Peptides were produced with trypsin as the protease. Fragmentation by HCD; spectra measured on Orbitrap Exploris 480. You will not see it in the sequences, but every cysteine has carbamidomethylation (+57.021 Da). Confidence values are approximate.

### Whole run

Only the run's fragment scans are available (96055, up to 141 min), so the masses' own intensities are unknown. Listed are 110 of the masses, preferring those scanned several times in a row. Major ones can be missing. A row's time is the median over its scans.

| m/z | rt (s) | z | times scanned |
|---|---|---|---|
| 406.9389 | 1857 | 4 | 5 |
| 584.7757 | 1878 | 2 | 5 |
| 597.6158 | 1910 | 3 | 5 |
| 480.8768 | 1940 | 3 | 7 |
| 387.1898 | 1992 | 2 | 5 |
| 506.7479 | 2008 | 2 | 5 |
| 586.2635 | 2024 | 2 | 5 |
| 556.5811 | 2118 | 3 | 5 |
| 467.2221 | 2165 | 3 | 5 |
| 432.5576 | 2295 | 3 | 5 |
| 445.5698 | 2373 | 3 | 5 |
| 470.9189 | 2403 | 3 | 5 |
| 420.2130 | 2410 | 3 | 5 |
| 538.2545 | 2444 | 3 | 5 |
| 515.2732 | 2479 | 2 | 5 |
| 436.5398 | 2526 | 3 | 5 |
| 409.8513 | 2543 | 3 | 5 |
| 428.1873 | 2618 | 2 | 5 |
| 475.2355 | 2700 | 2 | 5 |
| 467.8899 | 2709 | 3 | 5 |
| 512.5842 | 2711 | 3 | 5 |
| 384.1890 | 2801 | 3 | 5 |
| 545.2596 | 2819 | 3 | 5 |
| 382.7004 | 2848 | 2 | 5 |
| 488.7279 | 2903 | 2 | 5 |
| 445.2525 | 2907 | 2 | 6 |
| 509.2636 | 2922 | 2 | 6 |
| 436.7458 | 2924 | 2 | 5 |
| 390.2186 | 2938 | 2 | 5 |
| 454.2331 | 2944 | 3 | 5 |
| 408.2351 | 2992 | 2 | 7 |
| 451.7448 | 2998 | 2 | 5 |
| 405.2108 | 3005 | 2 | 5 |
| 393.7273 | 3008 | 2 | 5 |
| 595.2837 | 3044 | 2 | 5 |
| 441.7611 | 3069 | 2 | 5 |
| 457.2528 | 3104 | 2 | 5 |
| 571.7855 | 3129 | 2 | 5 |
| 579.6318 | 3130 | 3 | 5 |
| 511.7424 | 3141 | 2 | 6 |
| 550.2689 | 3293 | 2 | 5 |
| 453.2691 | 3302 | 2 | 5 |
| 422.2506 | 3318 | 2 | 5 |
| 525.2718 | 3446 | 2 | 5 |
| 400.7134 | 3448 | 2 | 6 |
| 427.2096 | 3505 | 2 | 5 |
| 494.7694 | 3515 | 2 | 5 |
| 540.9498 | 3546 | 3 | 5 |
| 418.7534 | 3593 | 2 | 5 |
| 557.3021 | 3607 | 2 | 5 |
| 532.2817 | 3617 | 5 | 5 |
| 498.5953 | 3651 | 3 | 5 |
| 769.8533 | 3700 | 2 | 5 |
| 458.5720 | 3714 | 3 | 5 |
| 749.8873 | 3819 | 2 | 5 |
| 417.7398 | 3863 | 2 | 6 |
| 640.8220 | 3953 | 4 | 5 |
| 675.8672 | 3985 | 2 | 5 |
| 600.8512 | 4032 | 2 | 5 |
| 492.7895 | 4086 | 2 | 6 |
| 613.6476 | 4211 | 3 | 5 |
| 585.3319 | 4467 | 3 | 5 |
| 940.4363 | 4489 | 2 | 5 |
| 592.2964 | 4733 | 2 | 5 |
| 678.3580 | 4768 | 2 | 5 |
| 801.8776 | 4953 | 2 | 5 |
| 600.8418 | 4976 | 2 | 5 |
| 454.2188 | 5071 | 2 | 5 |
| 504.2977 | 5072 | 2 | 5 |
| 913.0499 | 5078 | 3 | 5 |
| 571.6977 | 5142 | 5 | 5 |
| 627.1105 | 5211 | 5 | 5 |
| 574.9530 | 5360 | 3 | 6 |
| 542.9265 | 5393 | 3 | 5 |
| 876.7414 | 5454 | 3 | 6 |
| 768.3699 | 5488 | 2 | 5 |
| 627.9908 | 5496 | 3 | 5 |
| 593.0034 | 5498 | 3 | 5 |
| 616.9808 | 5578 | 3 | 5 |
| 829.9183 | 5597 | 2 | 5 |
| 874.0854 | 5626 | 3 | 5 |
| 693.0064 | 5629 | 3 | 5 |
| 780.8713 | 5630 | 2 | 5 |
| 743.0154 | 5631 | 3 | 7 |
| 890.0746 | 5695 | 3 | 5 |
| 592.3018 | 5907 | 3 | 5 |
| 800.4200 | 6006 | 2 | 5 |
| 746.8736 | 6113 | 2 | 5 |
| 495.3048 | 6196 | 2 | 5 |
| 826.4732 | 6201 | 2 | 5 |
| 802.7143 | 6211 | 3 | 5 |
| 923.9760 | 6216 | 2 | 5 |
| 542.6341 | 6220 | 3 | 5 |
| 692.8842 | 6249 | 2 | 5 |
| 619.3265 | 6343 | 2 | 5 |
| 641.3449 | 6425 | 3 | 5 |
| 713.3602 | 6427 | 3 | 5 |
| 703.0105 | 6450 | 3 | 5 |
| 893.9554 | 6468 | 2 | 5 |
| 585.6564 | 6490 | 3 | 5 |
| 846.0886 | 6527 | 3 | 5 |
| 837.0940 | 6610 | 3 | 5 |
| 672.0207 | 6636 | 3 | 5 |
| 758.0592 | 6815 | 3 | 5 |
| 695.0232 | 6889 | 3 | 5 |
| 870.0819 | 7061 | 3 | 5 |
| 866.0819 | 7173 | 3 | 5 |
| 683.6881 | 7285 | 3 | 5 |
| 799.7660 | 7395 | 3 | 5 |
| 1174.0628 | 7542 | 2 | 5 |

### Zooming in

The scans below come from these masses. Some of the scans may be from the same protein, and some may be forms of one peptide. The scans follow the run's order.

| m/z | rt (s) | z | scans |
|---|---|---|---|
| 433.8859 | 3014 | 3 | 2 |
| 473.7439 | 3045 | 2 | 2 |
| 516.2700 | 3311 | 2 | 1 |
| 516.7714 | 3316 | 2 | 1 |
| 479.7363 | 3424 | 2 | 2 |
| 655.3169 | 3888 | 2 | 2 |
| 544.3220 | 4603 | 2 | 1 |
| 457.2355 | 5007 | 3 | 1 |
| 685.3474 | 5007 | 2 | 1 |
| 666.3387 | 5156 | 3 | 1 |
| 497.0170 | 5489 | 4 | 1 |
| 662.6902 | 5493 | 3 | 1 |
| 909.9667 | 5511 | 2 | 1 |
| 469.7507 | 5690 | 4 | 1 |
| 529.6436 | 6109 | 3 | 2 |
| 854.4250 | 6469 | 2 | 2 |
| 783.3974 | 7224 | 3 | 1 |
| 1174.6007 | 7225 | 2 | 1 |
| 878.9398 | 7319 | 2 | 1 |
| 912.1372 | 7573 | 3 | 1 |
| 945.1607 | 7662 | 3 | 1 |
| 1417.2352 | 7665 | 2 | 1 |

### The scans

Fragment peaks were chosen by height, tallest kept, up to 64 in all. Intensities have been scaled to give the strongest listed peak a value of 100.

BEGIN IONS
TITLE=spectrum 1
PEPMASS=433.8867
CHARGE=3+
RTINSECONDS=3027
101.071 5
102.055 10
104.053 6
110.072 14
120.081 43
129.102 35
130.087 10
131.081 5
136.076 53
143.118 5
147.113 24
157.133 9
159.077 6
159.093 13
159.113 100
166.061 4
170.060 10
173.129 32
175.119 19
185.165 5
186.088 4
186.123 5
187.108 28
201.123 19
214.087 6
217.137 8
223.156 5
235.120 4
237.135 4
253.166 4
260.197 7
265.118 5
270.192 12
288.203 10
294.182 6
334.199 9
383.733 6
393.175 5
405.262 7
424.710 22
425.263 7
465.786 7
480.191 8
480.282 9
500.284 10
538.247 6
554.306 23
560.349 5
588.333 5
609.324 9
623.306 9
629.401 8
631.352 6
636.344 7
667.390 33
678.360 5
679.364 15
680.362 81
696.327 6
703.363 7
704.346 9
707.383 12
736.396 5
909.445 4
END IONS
Peak labels: no assignments
Putative IDs: no confident match

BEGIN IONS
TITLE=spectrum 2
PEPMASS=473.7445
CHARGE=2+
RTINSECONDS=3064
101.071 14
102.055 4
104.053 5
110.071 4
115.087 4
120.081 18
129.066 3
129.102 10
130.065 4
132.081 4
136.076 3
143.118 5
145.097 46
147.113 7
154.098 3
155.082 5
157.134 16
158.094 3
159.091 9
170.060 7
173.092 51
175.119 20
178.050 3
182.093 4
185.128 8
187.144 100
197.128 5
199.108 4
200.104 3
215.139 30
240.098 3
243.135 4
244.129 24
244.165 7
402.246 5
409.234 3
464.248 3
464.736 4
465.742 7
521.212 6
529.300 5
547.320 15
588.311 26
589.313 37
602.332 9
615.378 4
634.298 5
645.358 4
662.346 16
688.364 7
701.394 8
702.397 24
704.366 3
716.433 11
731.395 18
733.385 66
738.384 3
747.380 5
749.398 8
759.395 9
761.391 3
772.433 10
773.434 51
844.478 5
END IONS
Peak labels:
y1	175.119
y4	521.212
y5	634.298
y6	747.380
b2	200.104
y1-NH3	158.094
b2-H2O	182.093
a1	101.071
precursor-H2O 2+	464.736
Putative IDs:
#1 QALLDCAR | 0.90

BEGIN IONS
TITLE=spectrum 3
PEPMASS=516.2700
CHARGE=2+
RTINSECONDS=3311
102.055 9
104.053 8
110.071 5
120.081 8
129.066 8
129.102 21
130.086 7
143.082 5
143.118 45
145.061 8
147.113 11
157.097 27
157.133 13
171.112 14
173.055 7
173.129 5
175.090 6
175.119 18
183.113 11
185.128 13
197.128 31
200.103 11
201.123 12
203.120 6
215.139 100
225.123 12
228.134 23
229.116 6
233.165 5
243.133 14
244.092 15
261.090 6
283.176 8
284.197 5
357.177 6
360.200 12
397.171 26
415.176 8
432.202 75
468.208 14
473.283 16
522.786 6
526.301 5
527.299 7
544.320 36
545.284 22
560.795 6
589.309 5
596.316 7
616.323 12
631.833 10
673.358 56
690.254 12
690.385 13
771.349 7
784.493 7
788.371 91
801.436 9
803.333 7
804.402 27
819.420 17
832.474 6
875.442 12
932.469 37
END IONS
Peak labels:
y1	175.119
y3	360.200
y4	473.283
y5	544.320
y6	673.358
y7	804.402
y8	875.442
y9	932.469
b2	157.097
b3	228.134
a2	129.102
immonium E	102.055
immonium M	104.053
Putative IDs:
#1 VGAMEAIANR | 0.99

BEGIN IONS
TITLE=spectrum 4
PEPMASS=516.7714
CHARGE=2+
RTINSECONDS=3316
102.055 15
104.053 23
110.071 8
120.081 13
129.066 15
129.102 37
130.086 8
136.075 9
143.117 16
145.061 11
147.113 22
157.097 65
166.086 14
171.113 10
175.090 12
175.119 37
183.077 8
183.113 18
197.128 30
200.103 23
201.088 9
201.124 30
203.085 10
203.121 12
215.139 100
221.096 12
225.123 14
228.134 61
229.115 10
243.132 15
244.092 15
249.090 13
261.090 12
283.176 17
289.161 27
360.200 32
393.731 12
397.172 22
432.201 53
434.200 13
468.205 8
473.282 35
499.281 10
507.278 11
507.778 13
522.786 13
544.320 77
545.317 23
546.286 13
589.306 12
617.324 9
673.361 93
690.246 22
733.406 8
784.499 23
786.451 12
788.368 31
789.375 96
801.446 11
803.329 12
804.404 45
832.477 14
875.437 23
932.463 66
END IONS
Peak labels:
y1	175.119
y2	289.161
y3	360.200
y4	473.282
y5	544.320
y6	673.361
y7	804.404
y8	875.437
y9	932.463
b2	157.097
b3	228.134
a2	129.102
immonium E	102.055
immonium M	104.053
Putative IDs:
#1 VGAMEAIANR as its M+1 isotope | 0.99

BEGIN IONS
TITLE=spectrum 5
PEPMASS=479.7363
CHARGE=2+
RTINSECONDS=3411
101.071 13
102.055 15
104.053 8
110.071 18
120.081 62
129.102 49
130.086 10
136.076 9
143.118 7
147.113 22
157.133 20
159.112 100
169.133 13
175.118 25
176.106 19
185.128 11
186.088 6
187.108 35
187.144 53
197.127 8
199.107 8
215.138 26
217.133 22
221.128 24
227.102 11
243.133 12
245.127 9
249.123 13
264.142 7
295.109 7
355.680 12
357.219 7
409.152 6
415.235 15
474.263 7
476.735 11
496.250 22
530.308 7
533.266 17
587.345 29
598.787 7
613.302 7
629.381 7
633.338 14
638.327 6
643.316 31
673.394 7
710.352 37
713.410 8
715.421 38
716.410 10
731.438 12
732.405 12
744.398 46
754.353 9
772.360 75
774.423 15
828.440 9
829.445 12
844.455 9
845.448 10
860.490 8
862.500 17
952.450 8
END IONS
Peak labels:
y1	175.118
y4	496.250
y5	643.316
y6	772.360
b2	187.108
y6-H2O	754.353
a2	159.112
immonium E	102.055
immonium F	120.081
immonium Y	136.076
Putative IDs:
#1 SVEFSYAR | 0.98

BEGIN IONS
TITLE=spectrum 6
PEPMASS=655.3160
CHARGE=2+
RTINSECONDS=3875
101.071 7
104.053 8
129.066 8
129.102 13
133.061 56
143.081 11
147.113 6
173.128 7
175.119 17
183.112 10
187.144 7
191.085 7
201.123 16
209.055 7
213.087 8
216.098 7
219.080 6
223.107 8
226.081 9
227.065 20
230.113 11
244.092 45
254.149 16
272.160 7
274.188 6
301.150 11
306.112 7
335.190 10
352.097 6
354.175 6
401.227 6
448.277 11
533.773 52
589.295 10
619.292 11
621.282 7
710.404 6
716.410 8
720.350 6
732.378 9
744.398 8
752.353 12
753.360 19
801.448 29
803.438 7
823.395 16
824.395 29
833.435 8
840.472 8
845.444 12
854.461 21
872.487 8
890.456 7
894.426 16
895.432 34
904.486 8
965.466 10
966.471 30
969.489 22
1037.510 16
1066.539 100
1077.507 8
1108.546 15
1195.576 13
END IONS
Peak labels:
y1	147.113
y3	335.190
y4	448.277
y6	710.404
y8	854.461
y9	969.489
y10	1066.539
y10 2+	533.773
b2	244.092
y1-H2O	129.102
y11-NH3 2+	589.295
b2-H2O	226.081
b2-NH3	227.065
a2	216.098
immonium Q	101.071
Putative IDs:
#1 DQPDGSYVLSTK | 0.99
Another precursor seems to contribute: GESFGLVGESGSGK [z=2] - y7 621.282, y8 720.350, y9 833.435, y10 890.456

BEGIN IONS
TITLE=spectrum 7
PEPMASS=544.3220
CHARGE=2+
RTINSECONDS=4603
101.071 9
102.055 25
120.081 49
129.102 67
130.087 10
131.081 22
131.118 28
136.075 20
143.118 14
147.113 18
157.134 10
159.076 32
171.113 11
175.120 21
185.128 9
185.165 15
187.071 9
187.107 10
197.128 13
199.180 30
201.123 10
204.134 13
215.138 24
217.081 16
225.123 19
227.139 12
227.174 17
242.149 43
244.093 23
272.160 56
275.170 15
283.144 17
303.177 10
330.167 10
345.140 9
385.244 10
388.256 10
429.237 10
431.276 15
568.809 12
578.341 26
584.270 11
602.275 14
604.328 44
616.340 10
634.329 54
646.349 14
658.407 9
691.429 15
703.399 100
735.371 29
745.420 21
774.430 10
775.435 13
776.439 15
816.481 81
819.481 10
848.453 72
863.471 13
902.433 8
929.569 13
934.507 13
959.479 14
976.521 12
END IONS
Peak labels:
y1	147.113
y2	204.134
y3	275.170
y4	388.256
y6	604.328
y7	703.399
y8	816.481
y9	929.569
b2	159.076
b3	272.160
b4	385.244
y1-H2O	129.102
y1-NH3	130.087
y2-NH3	187.107
a2	131.081
int(IAG)	242.149
int(TDI)	330.167
int(IVTD)	429.237
Putative IDs:
#1 SAIIVTDIAGK | 0.99

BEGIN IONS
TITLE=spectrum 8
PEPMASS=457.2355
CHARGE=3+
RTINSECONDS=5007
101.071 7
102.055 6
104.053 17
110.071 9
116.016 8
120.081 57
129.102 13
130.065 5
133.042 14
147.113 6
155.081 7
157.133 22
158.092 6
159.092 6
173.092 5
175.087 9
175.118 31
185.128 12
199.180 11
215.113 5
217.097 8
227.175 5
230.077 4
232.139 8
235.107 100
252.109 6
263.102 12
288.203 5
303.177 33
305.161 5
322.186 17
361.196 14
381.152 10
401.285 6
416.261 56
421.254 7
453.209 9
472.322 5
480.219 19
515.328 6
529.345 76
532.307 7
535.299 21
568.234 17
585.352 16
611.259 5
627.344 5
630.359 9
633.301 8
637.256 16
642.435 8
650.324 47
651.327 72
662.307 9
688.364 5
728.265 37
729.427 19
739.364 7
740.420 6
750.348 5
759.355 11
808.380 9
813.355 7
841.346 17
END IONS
Peak labels:
y1	175.118
y2	232.139
y3	303.177
y4	416.261
y5	529.345
y6	642.435
b4	453.209
b5	568.234
b6	728.265
b7	841.346
y1-NH3	158.092
y2-NH3	215.113
a7	813.355
immonium H	110.071
immonium C(cam)	133.042
Putative IDs:
#1 HSDLDCILLAGR | 0.99

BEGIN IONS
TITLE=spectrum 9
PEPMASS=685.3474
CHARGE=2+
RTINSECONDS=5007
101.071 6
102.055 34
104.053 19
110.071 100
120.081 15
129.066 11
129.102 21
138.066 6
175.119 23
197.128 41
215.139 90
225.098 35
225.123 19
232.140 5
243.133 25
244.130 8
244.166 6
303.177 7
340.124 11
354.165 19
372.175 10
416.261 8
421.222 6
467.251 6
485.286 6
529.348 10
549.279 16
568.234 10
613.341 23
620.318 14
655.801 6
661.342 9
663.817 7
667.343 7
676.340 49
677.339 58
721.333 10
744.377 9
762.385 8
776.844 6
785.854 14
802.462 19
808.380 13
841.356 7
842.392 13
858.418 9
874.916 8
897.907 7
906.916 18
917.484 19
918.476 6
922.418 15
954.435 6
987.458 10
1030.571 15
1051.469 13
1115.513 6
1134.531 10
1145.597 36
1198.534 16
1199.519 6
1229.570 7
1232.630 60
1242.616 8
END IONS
Same neutral mass as scan 8, at another charge and at about the same time. Shared peaks include scan 8's b5, b7, y1, y2, y3, y4 and y5.
Peak labels:
y1	175.119
y2	232.140
y3	303.177
y4	416.261
y5	529.348
y7	802.462
y8	917.484
y9	1030.571
y10	1145.597
y11	1232.630
b2	225.098
b3	340.124
b5	568.234
b7	841.356
b8	954.435
precursor-H2O 2+	676.340
immonium H	110.071
Putative IDs:
#1 HSDLDCILLAGR | 0.99
Another precursor seems to contribute: EIELEDKFENMGAQM[Oxidation]VR [z=3] - b2 243.133, b3 372.175, y3 421.222, y4 549.279, y5 620.318, y6 677.339, y7 808.380, y8 922.418, y9 1051.469, y10 1198.534

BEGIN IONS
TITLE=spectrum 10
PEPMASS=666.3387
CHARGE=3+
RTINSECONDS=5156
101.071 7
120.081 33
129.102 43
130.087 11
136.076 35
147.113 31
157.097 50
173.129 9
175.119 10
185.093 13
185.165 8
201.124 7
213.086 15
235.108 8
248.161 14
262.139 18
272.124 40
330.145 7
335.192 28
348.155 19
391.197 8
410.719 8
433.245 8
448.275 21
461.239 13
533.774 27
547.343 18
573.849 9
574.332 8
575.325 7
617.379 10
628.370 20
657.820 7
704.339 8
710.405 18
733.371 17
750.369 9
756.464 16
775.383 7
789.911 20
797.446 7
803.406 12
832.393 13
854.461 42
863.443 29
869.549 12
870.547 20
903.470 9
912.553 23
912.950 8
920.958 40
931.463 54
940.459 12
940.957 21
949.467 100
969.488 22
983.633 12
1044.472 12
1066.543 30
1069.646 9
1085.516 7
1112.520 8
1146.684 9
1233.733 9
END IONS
Against scan 6, the neutral mass is about 687.38 Da heavier. Recurring here: scan 6's y1, y3, y4, y6, y8, y9, y10 and y10 2+. Shifted by that mass: that scan's b2 to 931.463 (b8 here).
Peak labels:
y1	147.113
y2	248.161
y3	335.192
y4	448.275
y5	547.343
y6	710.405
y7	797.446
y8	854.461
y9	969.488
y10	1066.543
y10 2+	533.774
y13 2+	733.371
y14 2+	789.911
y15 2+	863.443
y16 2+	920.958
y17 2+	949.467
b2	157.097
b3	272.124
b7	803.406
b8	931.463
y1-NH3	130.087
y17-H2O 2+	940.459
y17-NH3 2+	940.957
a2	129.102
a8	903.470
int(LS-CO)	173.129
int(PD-CO)	185.093
int(LS)	201.124
int(PD)	213.086
immonium Q	101.071
immonium F	120.081
immonium Y	136.076
Putative IDs:
#1 VGDFLRDQPDGSYVLSTK | 0.99

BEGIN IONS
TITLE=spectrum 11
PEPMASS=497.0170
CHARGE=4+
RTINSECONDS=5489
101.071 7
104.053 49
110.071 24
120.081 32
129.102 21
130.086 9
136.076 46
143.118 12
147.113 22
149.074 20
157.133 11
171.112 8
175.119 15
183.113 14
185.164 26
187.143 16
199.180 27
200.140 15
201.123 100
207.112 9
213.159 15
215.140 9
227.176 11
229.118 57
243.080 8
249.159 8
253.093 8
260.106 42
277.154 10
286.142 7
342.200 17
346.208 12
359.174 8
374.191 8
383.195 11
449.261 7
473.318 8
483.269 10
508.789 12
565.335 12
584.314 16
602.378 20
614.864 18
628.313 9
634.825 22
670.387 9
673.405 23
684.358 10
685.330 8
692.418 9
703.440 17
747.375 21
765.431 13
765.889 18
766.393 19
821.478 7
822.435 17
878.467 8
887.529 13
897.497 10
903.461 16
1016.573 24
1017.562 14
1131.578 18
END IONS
Peak labels:
y1	147.113
y4	346.208
y5	483.269
y6	584.314
y7	747.375
y7 2+	374.191
y9	903.461
y10 2+	508.789
y11	1131.578
y12 2+	634.825
y13 2+	684.358
y14 2+	765.889
y15 2+	822.435
b2	229.118
b3	342.200
y1-H2O	129.102
y1-NH3	130.086
y2-H2O	200.140
a2	201.123
int(LG-CO)	143.118
int(LG)	171.112
int(IL-CO)	199.180
int(IL)	227.176
int(LY-CO)	249.159
int(HD)	253.093
int(LY)	277.154
int(DLG)	286.142
immonium H	110.071
immonium Y	136.076
y14 2+ iso1	766.393
Putative IDs:
#1 IDILYVHDLGVYTHGAAK | 0.65
#2 IDILYVHDIGVYTHGAAK | 0.30
Another precursor seems to contribute: MQVIETLAEGLKR [z=3] - y1 175.119, b2 260.106, b3 359.174, y4 473.318, y8 887.529, y9 1016.573

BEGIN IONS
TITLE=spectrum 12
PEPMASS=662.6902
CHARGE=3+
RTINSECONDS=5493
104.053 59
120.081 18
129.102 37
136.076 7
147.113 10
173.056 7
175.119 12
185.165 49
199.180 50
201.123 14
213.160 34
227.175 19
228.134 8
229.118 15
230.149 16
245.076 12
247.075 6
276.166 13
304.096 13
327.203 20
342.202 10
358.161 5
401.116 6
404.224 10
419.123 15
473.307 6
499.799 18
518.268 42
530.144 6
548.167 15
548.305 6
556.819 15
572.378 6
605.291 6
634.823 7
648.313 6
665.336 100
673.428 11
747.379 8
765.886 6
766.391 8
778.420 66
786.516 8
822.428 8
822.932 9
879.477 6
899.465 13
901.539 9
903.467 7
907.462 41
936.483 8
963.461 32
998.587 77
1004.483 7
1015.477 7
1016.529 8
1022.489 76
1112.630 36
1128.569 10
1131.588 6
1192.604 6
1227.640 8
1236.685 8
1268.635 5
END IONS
Peak labels:
y1	147.113
y7	747.379
y9	903.467
y11	1131.588
y12	1268.635
y12 2+	634.823
y14 2+	765.886
y15 2+	822.428
y17 2+	936.483
b2	229.118
b3	342.202
y1-H2O	129.102
a2	201.123
immonium Y	136.076
y14 2+ iso1	766.391
y15 2+ iso1	822.932
Putative IDs:
#1 IDILYVHDLGVYTHGAAK as its M+1 isotope | 0.85

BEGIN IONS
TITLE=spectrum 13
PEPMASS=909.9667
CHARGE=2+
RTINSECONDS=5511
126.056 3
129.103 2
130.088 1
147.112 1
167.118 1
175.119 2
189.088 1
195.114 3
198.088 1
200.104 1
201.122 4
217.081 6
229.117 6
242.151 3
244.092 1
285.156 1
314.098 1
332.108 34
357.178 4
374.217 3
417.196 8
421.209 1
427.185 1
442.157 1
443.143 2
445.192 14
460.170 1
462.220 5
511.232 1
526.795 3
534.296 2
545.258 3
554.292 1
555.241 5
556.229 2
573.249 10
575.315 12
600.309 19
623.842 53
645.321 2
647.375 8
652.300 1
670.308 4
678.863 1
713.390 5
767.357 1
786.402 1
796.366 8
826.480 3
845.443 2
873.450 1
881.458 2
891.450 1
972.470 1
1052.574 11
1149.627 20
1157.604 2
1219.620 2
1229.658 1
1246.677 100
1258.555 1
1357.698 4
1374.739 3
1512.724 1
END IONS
Peak labels:
y1	175.119
y3	374.217
y5	600.309
y6	713.390
y7	826.480
y9	1052.574
y9 2+	526.795
y10	1149.627
y10 2+	575.315
y11	1246.677
y11 2+	623.842
y12	1374.739
b2	217.081
b3	332.108
b4	445.192
b5	573.249
b6	670.308
b7	767.357
b11	1219.620
y11-NH3	1229.658
y12-NH3	1357.698
y12-H2O 2+	678.863
b3-H2O	314.098
b4-H2O	427.185
b5-H2O	555.241
b5-NH3	556.229
b6-H2O	652.300
a2	189.088
a4	417.196
a5	545.258
int(PP-CO)	167.118
int(PP)	195.114
int(AQ)	200.104
int(DL-CO)	201.122
int(DL)	229.117
int(LQ)	242.151
int(DLQ)	357.178
int(PPPE)	421.209
int(PPPEI)	534.296
int(PPPEII)	647.375
Putative IDs:
#1 SEDLQPPPEIIPEAQR | 0.99

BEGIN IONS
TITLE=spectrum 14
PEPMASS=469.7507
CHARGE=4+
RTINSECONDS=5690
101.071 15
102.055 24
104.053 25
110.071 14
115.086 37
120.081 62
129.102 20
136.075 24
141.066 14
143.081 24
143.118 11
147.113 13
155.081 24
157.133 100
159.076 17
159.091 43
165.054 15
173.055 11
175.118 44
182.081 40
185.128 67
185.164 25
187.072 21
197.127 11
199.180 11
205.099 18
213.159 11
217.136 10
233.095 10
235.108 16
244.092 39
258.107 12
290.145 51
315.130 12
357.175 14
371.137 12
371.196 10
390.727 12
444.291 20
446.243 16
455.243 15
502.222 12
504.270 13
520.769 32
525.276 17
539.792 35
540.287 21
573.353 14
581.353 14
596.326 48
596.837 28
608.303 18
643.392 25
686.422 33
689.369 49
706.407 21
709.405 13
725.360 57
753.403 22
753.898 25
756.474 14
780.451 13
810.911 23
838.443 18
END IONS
Peak labels:
y1	175.118
y2	290.145
y4	502.222
y8 2+	504.270
y9 2+	539.792
y10 2+	596.326
y11 2+	689.369
y13 2+	753.403
y14 2+	810.911
b2	185.128
b4	371.196
a2	157.133
int(ADG)	244.092
int(AAD)	258.107
int(AADG)	315.130
immonium H	110.071
immonium W	159.091
y13 2+ iso1	753.898
Putative IDs:
#1 LAADGAWLAHVLRPDDR | 0.99

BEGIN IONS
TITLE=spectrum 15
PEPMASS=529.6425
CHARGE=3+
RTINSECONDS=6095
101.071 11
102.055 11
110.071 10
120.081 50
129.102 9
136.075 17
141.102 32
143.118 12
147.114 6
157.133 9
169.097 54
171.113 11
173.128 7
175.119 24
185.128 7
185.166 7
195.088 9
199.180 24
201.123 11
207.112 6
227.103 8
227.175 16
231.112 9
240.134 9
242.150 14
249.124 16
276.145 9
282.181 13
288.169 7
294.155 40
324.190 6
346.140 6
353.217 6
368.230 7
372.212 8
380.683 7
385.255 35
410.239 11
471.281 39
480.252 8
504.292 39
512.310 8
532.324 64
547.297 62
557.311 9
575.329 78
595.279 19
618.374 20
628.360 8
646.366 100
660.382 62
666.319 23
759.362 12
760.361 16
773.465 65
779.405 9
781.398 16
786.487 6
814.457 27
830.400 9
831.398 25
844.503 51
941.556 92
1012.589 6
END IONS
Peak labels:
y1	175.119
y3	385.255
y4	532.324
y5	660.382
y6	773.465
y7	844.503
y8	941.556
y8 2+	471.281
y9	1012.589
b2	195.088
b3	294.155
b5	504.292
b6	575.329
b6 2+	288.169
b7	646.366
b8 2+	372.212
b9	814.457
y3-NH3	368.230
b3-H2O	276.145
b7-H2O	628.360
a7	618.374
int(AP-CO)	141.102
int(LA-CO)	157.133
int(AP)	169.097
int(LA)	185.128
int(AAP)	240.134
int(LQ)	242.150
int(PLA)	282.181
int(PLAA)	353.217
int(PALQ)	410.239
int(PALQF)	557.311
immonium Q	101.071
immonium H	110.071
immonium F	120.081
Putative IDs:
#1 HGVPLAAPALQFPLR | 0.99
Another precursor seems to contribute: EVLAVAPEIADAAYR [z=3] - y4 480.252, b5 512.310, y5 595.279, y6 666.319, y7 779.405

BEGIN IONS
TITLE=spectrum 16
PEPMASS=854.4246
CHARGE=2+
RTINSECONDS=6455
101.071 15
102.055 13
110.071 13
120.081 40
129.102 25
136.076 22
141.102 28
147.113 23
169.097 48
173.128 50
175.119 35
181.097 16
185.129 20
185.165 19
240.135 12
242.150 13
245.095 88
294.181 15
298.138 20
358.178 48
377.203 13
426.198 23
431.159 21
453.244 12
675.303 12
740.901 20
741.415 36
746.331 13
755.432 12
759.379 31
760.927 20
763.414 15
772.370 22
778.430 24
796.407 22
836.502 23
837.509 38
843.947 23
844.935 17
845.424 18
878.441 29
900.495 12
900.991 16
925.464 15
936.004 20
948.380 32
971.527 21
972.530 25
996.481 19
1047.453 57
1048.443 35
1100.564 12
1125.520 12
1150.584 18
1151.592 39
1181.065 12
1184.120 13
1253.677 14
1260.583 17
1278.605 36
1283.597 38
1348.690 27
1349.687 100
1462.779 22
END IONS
Peak labels: no assignments
Putative IDs: not identified

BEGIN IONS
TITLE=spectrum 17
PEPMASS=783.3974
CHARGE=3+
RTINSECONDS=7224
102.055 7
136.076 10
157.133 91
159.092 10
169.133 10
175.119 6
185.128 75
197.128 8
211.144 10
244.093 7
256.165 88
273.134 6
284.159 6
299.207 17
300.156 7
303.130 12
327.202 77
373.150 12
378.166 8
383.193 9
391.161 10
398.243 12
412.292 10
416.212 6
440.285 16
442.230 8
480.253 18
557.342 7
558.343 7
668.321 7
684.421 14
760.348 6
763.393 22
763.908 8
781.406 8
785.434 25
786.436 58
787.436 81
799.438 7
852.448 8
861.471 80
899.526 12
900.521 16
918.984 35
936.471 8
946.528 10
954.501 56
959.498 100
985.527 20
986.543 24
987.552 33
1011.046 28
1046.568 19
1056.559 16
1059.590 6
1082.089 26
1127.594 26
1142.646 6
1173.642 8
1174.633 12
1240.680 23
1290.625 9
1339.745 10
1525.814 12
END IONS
Peak labels:
y1	175.119
y8	959.498
y8 2+	480.253
b4	303.130
b5	416.212
b14	1290.625
immonium E	102.055
Putative IDs:
#1 SSGAISAFGLGVNEVPVCLDVTR | 0.60
Another precursor seems to contribute: AIAALADPVGEVIAAWDRPNGLK [z=3] - b2 185.128, b3 256.165, b4 327.202, b5 440.285, y7 799.438, y8 985.527, y9 1056.559, y10 1127.594, y11 1240.680, y12 1339.745, y14 1525.814

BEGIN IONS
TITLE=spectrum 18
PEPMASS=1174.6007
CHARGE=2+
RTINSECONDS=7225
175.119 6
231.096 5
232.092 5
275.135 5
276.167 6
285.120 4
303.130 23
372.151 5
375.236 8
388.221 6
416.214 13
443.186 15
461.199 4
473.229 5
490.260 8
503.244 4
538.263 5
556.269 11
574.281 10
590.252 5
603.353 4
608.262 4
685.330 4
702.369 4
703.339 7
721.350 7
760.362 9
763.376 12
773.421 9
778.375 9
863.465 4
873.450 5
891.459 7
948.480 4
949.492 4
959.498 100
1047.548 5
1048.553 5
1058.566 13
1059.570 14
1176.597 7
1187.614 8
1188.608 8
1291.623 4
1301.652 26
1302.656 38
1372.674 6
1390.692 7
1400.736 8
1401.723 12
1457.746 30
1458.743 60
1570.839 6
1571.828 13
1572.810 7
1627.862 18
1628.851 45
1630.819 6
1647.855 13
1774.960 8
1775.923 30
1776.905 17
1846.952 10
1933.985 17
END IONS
Peak labels:
y1	175.119
y2	276.167
y3	375.236
y4	490.260
y5	603.353
y6	763.376
y8	959.498
y9	1058.566
y10	1187.614
y11	1301.652
y12	1400.736
y13	1457.746
y14	1570.839
y15	1627.862
b3	232.092
b4	303.130
b5	416.214
b6	503.244
b7	574.281
b8	721.350
b9	778.375
b10	891.459
b11	948.480
b12	1047.548
b4-H2O	285.120
b7-H2O	556.269
b8-H2O	703.339
b9-H2O	760.362
b10-H2O	873.450
b15-NH3	1372.674
a4	275.135
a5	388.221
a10	863.465
b12 iso1	1048.553
y9 iso1	1059.570
y10 iso1	1188.608
y11 iso1	1302.656
Putative IDs:
#1 SSGAISAFGLGVNEVPVCLDVTR | 0.99

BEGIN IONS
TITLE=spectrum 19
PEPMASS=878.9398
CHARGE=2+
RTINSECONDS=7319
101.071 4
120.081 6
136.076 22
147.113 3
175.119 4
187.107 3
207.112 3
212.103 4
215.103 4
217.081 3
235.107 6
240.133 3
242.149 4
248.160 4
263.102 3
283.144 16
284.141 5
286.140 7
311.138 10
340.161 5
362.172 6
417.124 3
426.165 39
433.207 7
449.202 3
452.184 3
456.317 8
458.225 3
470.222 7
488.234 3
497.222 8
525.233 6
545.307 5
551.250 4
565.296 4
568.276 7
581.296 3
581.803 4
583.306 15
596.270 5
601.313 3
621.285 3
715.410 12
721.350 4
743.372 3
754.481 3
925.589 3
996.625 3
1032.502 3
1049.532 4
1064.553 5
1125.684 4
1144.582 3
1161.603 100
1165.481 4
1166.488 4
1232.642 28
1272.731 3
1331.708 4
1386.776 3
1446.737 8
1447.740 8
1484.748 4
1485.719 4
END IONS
Peak labels:
y1	175.119
y5	545.307
y7	715.410
y9	1064.553
y10	1161.603
y11	1232.642
y12	1331.708
y13	1446.737
b2	311.138
b3	426.165
b4	525.233
b5	596.270
y10-NH3	1144.582
a2	283.144
a5	568.276
int(DV-CO)	187.107
int(DV)	215.103
int(FD-CO)	235.107
int(GLA)	242.149
int(FD)	263.102
int(PW)	284.141
int(DVA)	286.140
int(FDV)	362.172
int(FDVA)	433.207
immonium F	120.081
immonium Y	136.076
y13 iso1	1447.740
Putative IDs:
#1 YFDVAPWYGLGLAER | 0.99

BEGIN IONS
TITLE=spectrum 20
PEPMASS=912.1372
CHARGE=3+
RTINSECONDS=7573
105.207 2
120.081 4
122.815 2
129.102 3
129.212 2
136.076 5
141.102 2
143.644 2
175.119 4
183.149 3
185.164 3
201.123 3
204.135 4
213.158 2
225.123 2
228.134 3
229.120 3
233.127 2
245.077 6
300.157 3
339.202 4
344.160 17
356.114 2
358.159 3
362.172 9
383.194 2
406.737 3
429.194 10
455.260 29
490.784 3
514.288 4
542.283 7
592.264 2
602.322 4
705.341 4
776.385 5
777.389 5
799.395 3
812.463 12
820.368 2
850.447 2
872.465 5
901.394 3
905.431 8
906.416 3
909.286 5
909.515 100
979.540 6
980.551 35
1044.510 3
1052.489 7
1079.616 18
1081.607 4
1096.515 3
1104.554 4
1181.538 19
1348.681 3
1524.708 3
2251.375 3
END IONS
Peak labels:
y1	175.119
y6	602.322
y8	812.463
y8 2+	406.737
y9	909.515
y9 2+	455.260
y10	980.551
y10 2+	490.784
y11	1079.616
b3	300.157
b4	429.194
b5	542.283
b6	705.341
b7	776.385
b8	905.431
b9	1052.489
b10	1181.538
y4-NH3 2+	229.120
b13-H2O	1524.708
a5	514.288
int(LV-CO)	185.164
int(LV)	213.158
int(DE)	245.077
int(PLGA)	339.202
int(PYT-H2O)	344.160
int(DEI)	358.159
int(PYT)	362.172
immonium F	120.081
immonium Y	136.076
Putative IDs:
#1 LADEIYAEFEPYTLVAPPLGAEAVR | 0.99

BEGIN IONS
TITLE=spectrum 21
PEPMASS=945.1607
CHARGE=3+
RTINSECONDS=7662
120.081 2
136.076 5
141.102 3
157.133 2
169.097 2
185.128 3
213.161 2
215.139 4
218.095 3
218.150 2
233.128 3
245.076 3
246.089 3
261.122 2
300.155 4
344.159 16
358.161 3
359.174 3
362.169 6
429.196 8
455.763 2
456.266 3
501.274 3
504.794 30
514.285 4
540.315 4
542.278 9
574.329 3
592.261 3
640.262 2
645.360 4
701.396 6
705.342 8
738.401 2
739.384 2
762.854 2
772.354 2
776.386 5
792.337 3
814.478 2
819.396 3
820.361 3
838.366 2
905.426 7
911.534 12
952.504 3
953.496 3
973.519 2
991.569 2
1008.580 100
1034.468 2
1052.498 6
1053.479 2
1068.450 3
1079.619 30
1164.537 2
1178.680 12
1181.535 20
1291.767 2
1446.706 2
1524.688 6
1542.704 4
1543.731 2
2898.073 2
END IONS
Against scan 20, the neutral mass is about 99.07 Da heavier. Recurring here: that scan's b3, b4, b5, b6, b7, b8, b9 and b10. Moved by the same mass, divided by the ion's charge: scan 20's y6 to 701.396 (y7 here), y8 to 911.534 (y9 here), y8 2+ to 456.266 (y9 2+ here), y9 to 1008.580 (y10 here), y9 2+ to 504.794 (y10 2+ here).
Peak labels:
y7	701.396
y8	814.478
y9	911.534
y9 2+	456.266
y10	1008.580
y10 2+	504.794
y11	1079.619
y11 2+	540.315
y12	1178.680
y13	1291.767
b2	185.128
b3	300.155
b4	429.196
b5	542.278
b6	705.342
b7	776.386
b8	905.426
b9	1052.498
b10	1181.535
b13	1542.704
y10-NH3	991.569
b9-H2O	1034.468
b13-H2O	1524.688
a2	157.133
a5	514.285
int(AP-CO)	141.102
int(AP)	169.097
int(LV)	213.161
int(TL)	215.139
int(PY-CO)	233.128
int(DE)	245.076
int(PY)	261.122
int(PYT-H2O)	344.159
int(DEI)	358.161
int(PYT)	362.169
int(PYTLVA)	645.360
immonium F	120.081
immonium Y	136.076
Putative IDs:
#1 LADEIYAEFEPYTLVAPPLGAEAVRV | 0.99

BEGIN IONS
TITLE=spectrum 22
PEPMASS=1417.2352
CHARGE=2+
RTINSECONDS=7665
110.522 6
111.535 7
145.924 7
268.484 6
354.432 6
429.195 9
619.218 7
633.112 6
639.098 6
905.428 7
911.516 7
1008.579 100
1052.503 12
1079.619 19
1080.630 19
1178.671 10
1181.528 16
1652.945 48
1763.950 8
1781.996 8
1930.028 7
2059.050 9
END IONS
Same neutral mass as scan 21, at another charge and at about the same time. Shared peaks include scan 21's b4, b8, b9, b10, y9, y10, y11 and y12.
Peak labels:
y9	911.516
y10	1008.579
y11	1079.619
y12	1178.671
y16	1652.945
y17	1781.996
b4	429.195
b8	905.428
b9	1052.503
b10	1181.528
y17-H2O	1763.950
y11 iso1	1080.630
Putative IDs:
#1 LADEIYAEFEPYTLVAPPLGAEAVRV | 0.90

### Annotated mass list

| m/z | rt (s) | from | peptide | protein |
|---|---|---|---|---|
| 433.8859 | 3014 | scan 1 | no label | - |
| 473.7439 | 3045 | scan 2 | QALLDCAR | TetR family transcriptional regulator (Q1MFW7) |
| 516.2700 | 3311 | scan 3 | VGAMEAIANR | Aldo-keto reductase (Q1MLZ0) |
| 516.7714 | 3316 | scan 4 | VGAMEAIANR as its M+1 isotope | Aldo-keto reductase (Q1MLZ0) |
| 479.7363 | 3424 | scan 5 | SVEFSYAR | Aldo-keto reductase (Q1MLZ0) |
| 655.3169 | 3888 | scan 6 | DQPDGSYVLSTK | Aldo-keto reductase (Q1MLZ0) |
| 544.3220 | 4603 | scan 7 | SAIIVTDIAGK | cheW1 |
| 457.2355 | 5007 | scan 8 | HSDLDCILLAGR | Aldo-keto reductase (Q1MLZ0) |
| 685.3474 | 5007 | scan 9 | HSDLDCILLAGR | Aldo-keto reductase (Q1MLZ0) |
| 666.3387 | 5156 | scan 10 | VGDFLRDQPDGSYVLSTK | Aldo-keto reductase (Q1MLZ0) |
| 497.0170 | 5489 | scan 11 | IDILYVHDLGVYTHGAAK (I or L uncertain) | Aldo-keto reductase (Q1MLZ0) |
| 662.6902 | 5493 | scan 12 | IDILYVHDLGVYTHGAAK as its M+1 isotope | Aldo-keto reductase (Q1MLZ0) |
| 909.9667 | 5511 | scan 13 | SEDLQPPPEIIPEAQR | cheW1 |
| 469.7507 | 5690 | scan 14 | LAADGAWLAHVLRPDDR | TetR family transcriptional regulator (Q1MFW7) |
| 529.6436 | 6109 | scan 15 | HGVPLAAPALQFPLR | Aldo-keto reductase (Q1MLZ0) |
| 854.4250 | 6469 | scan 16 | no label | - |
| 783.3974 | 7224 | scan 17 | SSGAISAFGLGVNEVPVCLDVTR (uncertain) | Aldo-keto reductase (Q1MLZ0), if the peptide is right |
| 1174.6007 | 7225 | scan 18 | SSGAISAFGLGVNEVPVCLDVTR | Aldo-keto reductase (Q1MLZ0) |
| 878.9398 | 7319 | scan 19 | YFDVAPWYGLGLAER | Aldo-keto reductase (Q1MLZ0) |
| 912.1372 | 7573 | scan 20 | LADEIYAEFEPYTLVAPPLGAEAVR | Aldo-keto reductase (Q1MLZ0) |
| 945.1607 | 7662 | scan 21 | LADEIYAEFEPYTLVAPPLGAEAVRV | Aldo-keto reductase (Q1MLZ0) |
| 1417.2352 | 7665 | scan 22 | LADEIYAEFEPYTLVAPPLGAEAVRV | Aldo-keto reductase (Q1MLZ0) |

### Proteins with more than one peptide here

- Scans 2 and 14: 2 peptides of TetR family transcriptional regulator (RL2667A, Q1MFW7, Rhizobium johnstonii). These scans cover residues 17-24 and 152-168 of its 186 residues.
- Scans 3, 4, 5, 6, 8, 9, 10, 11, 12, 15, 18, 19, 20, 21 and 22: 11 peptides of Aldo-keto reductase (RL0520, Q1MLZ0, Rhizobium johnstonii). These scans cover residues 49-63, 65-82, 120-127, 133-150, 171-205, 262-286 and 314-339 of its 339 residues. Scan 17 may belong here too.
- Scans 7 and 13: 2 peptides of Chemotaxis protein (cheW1, Q1ME51, Rhizobium johnstonii). These scans cover residues 83-93 and 110-125 of its 156 residues.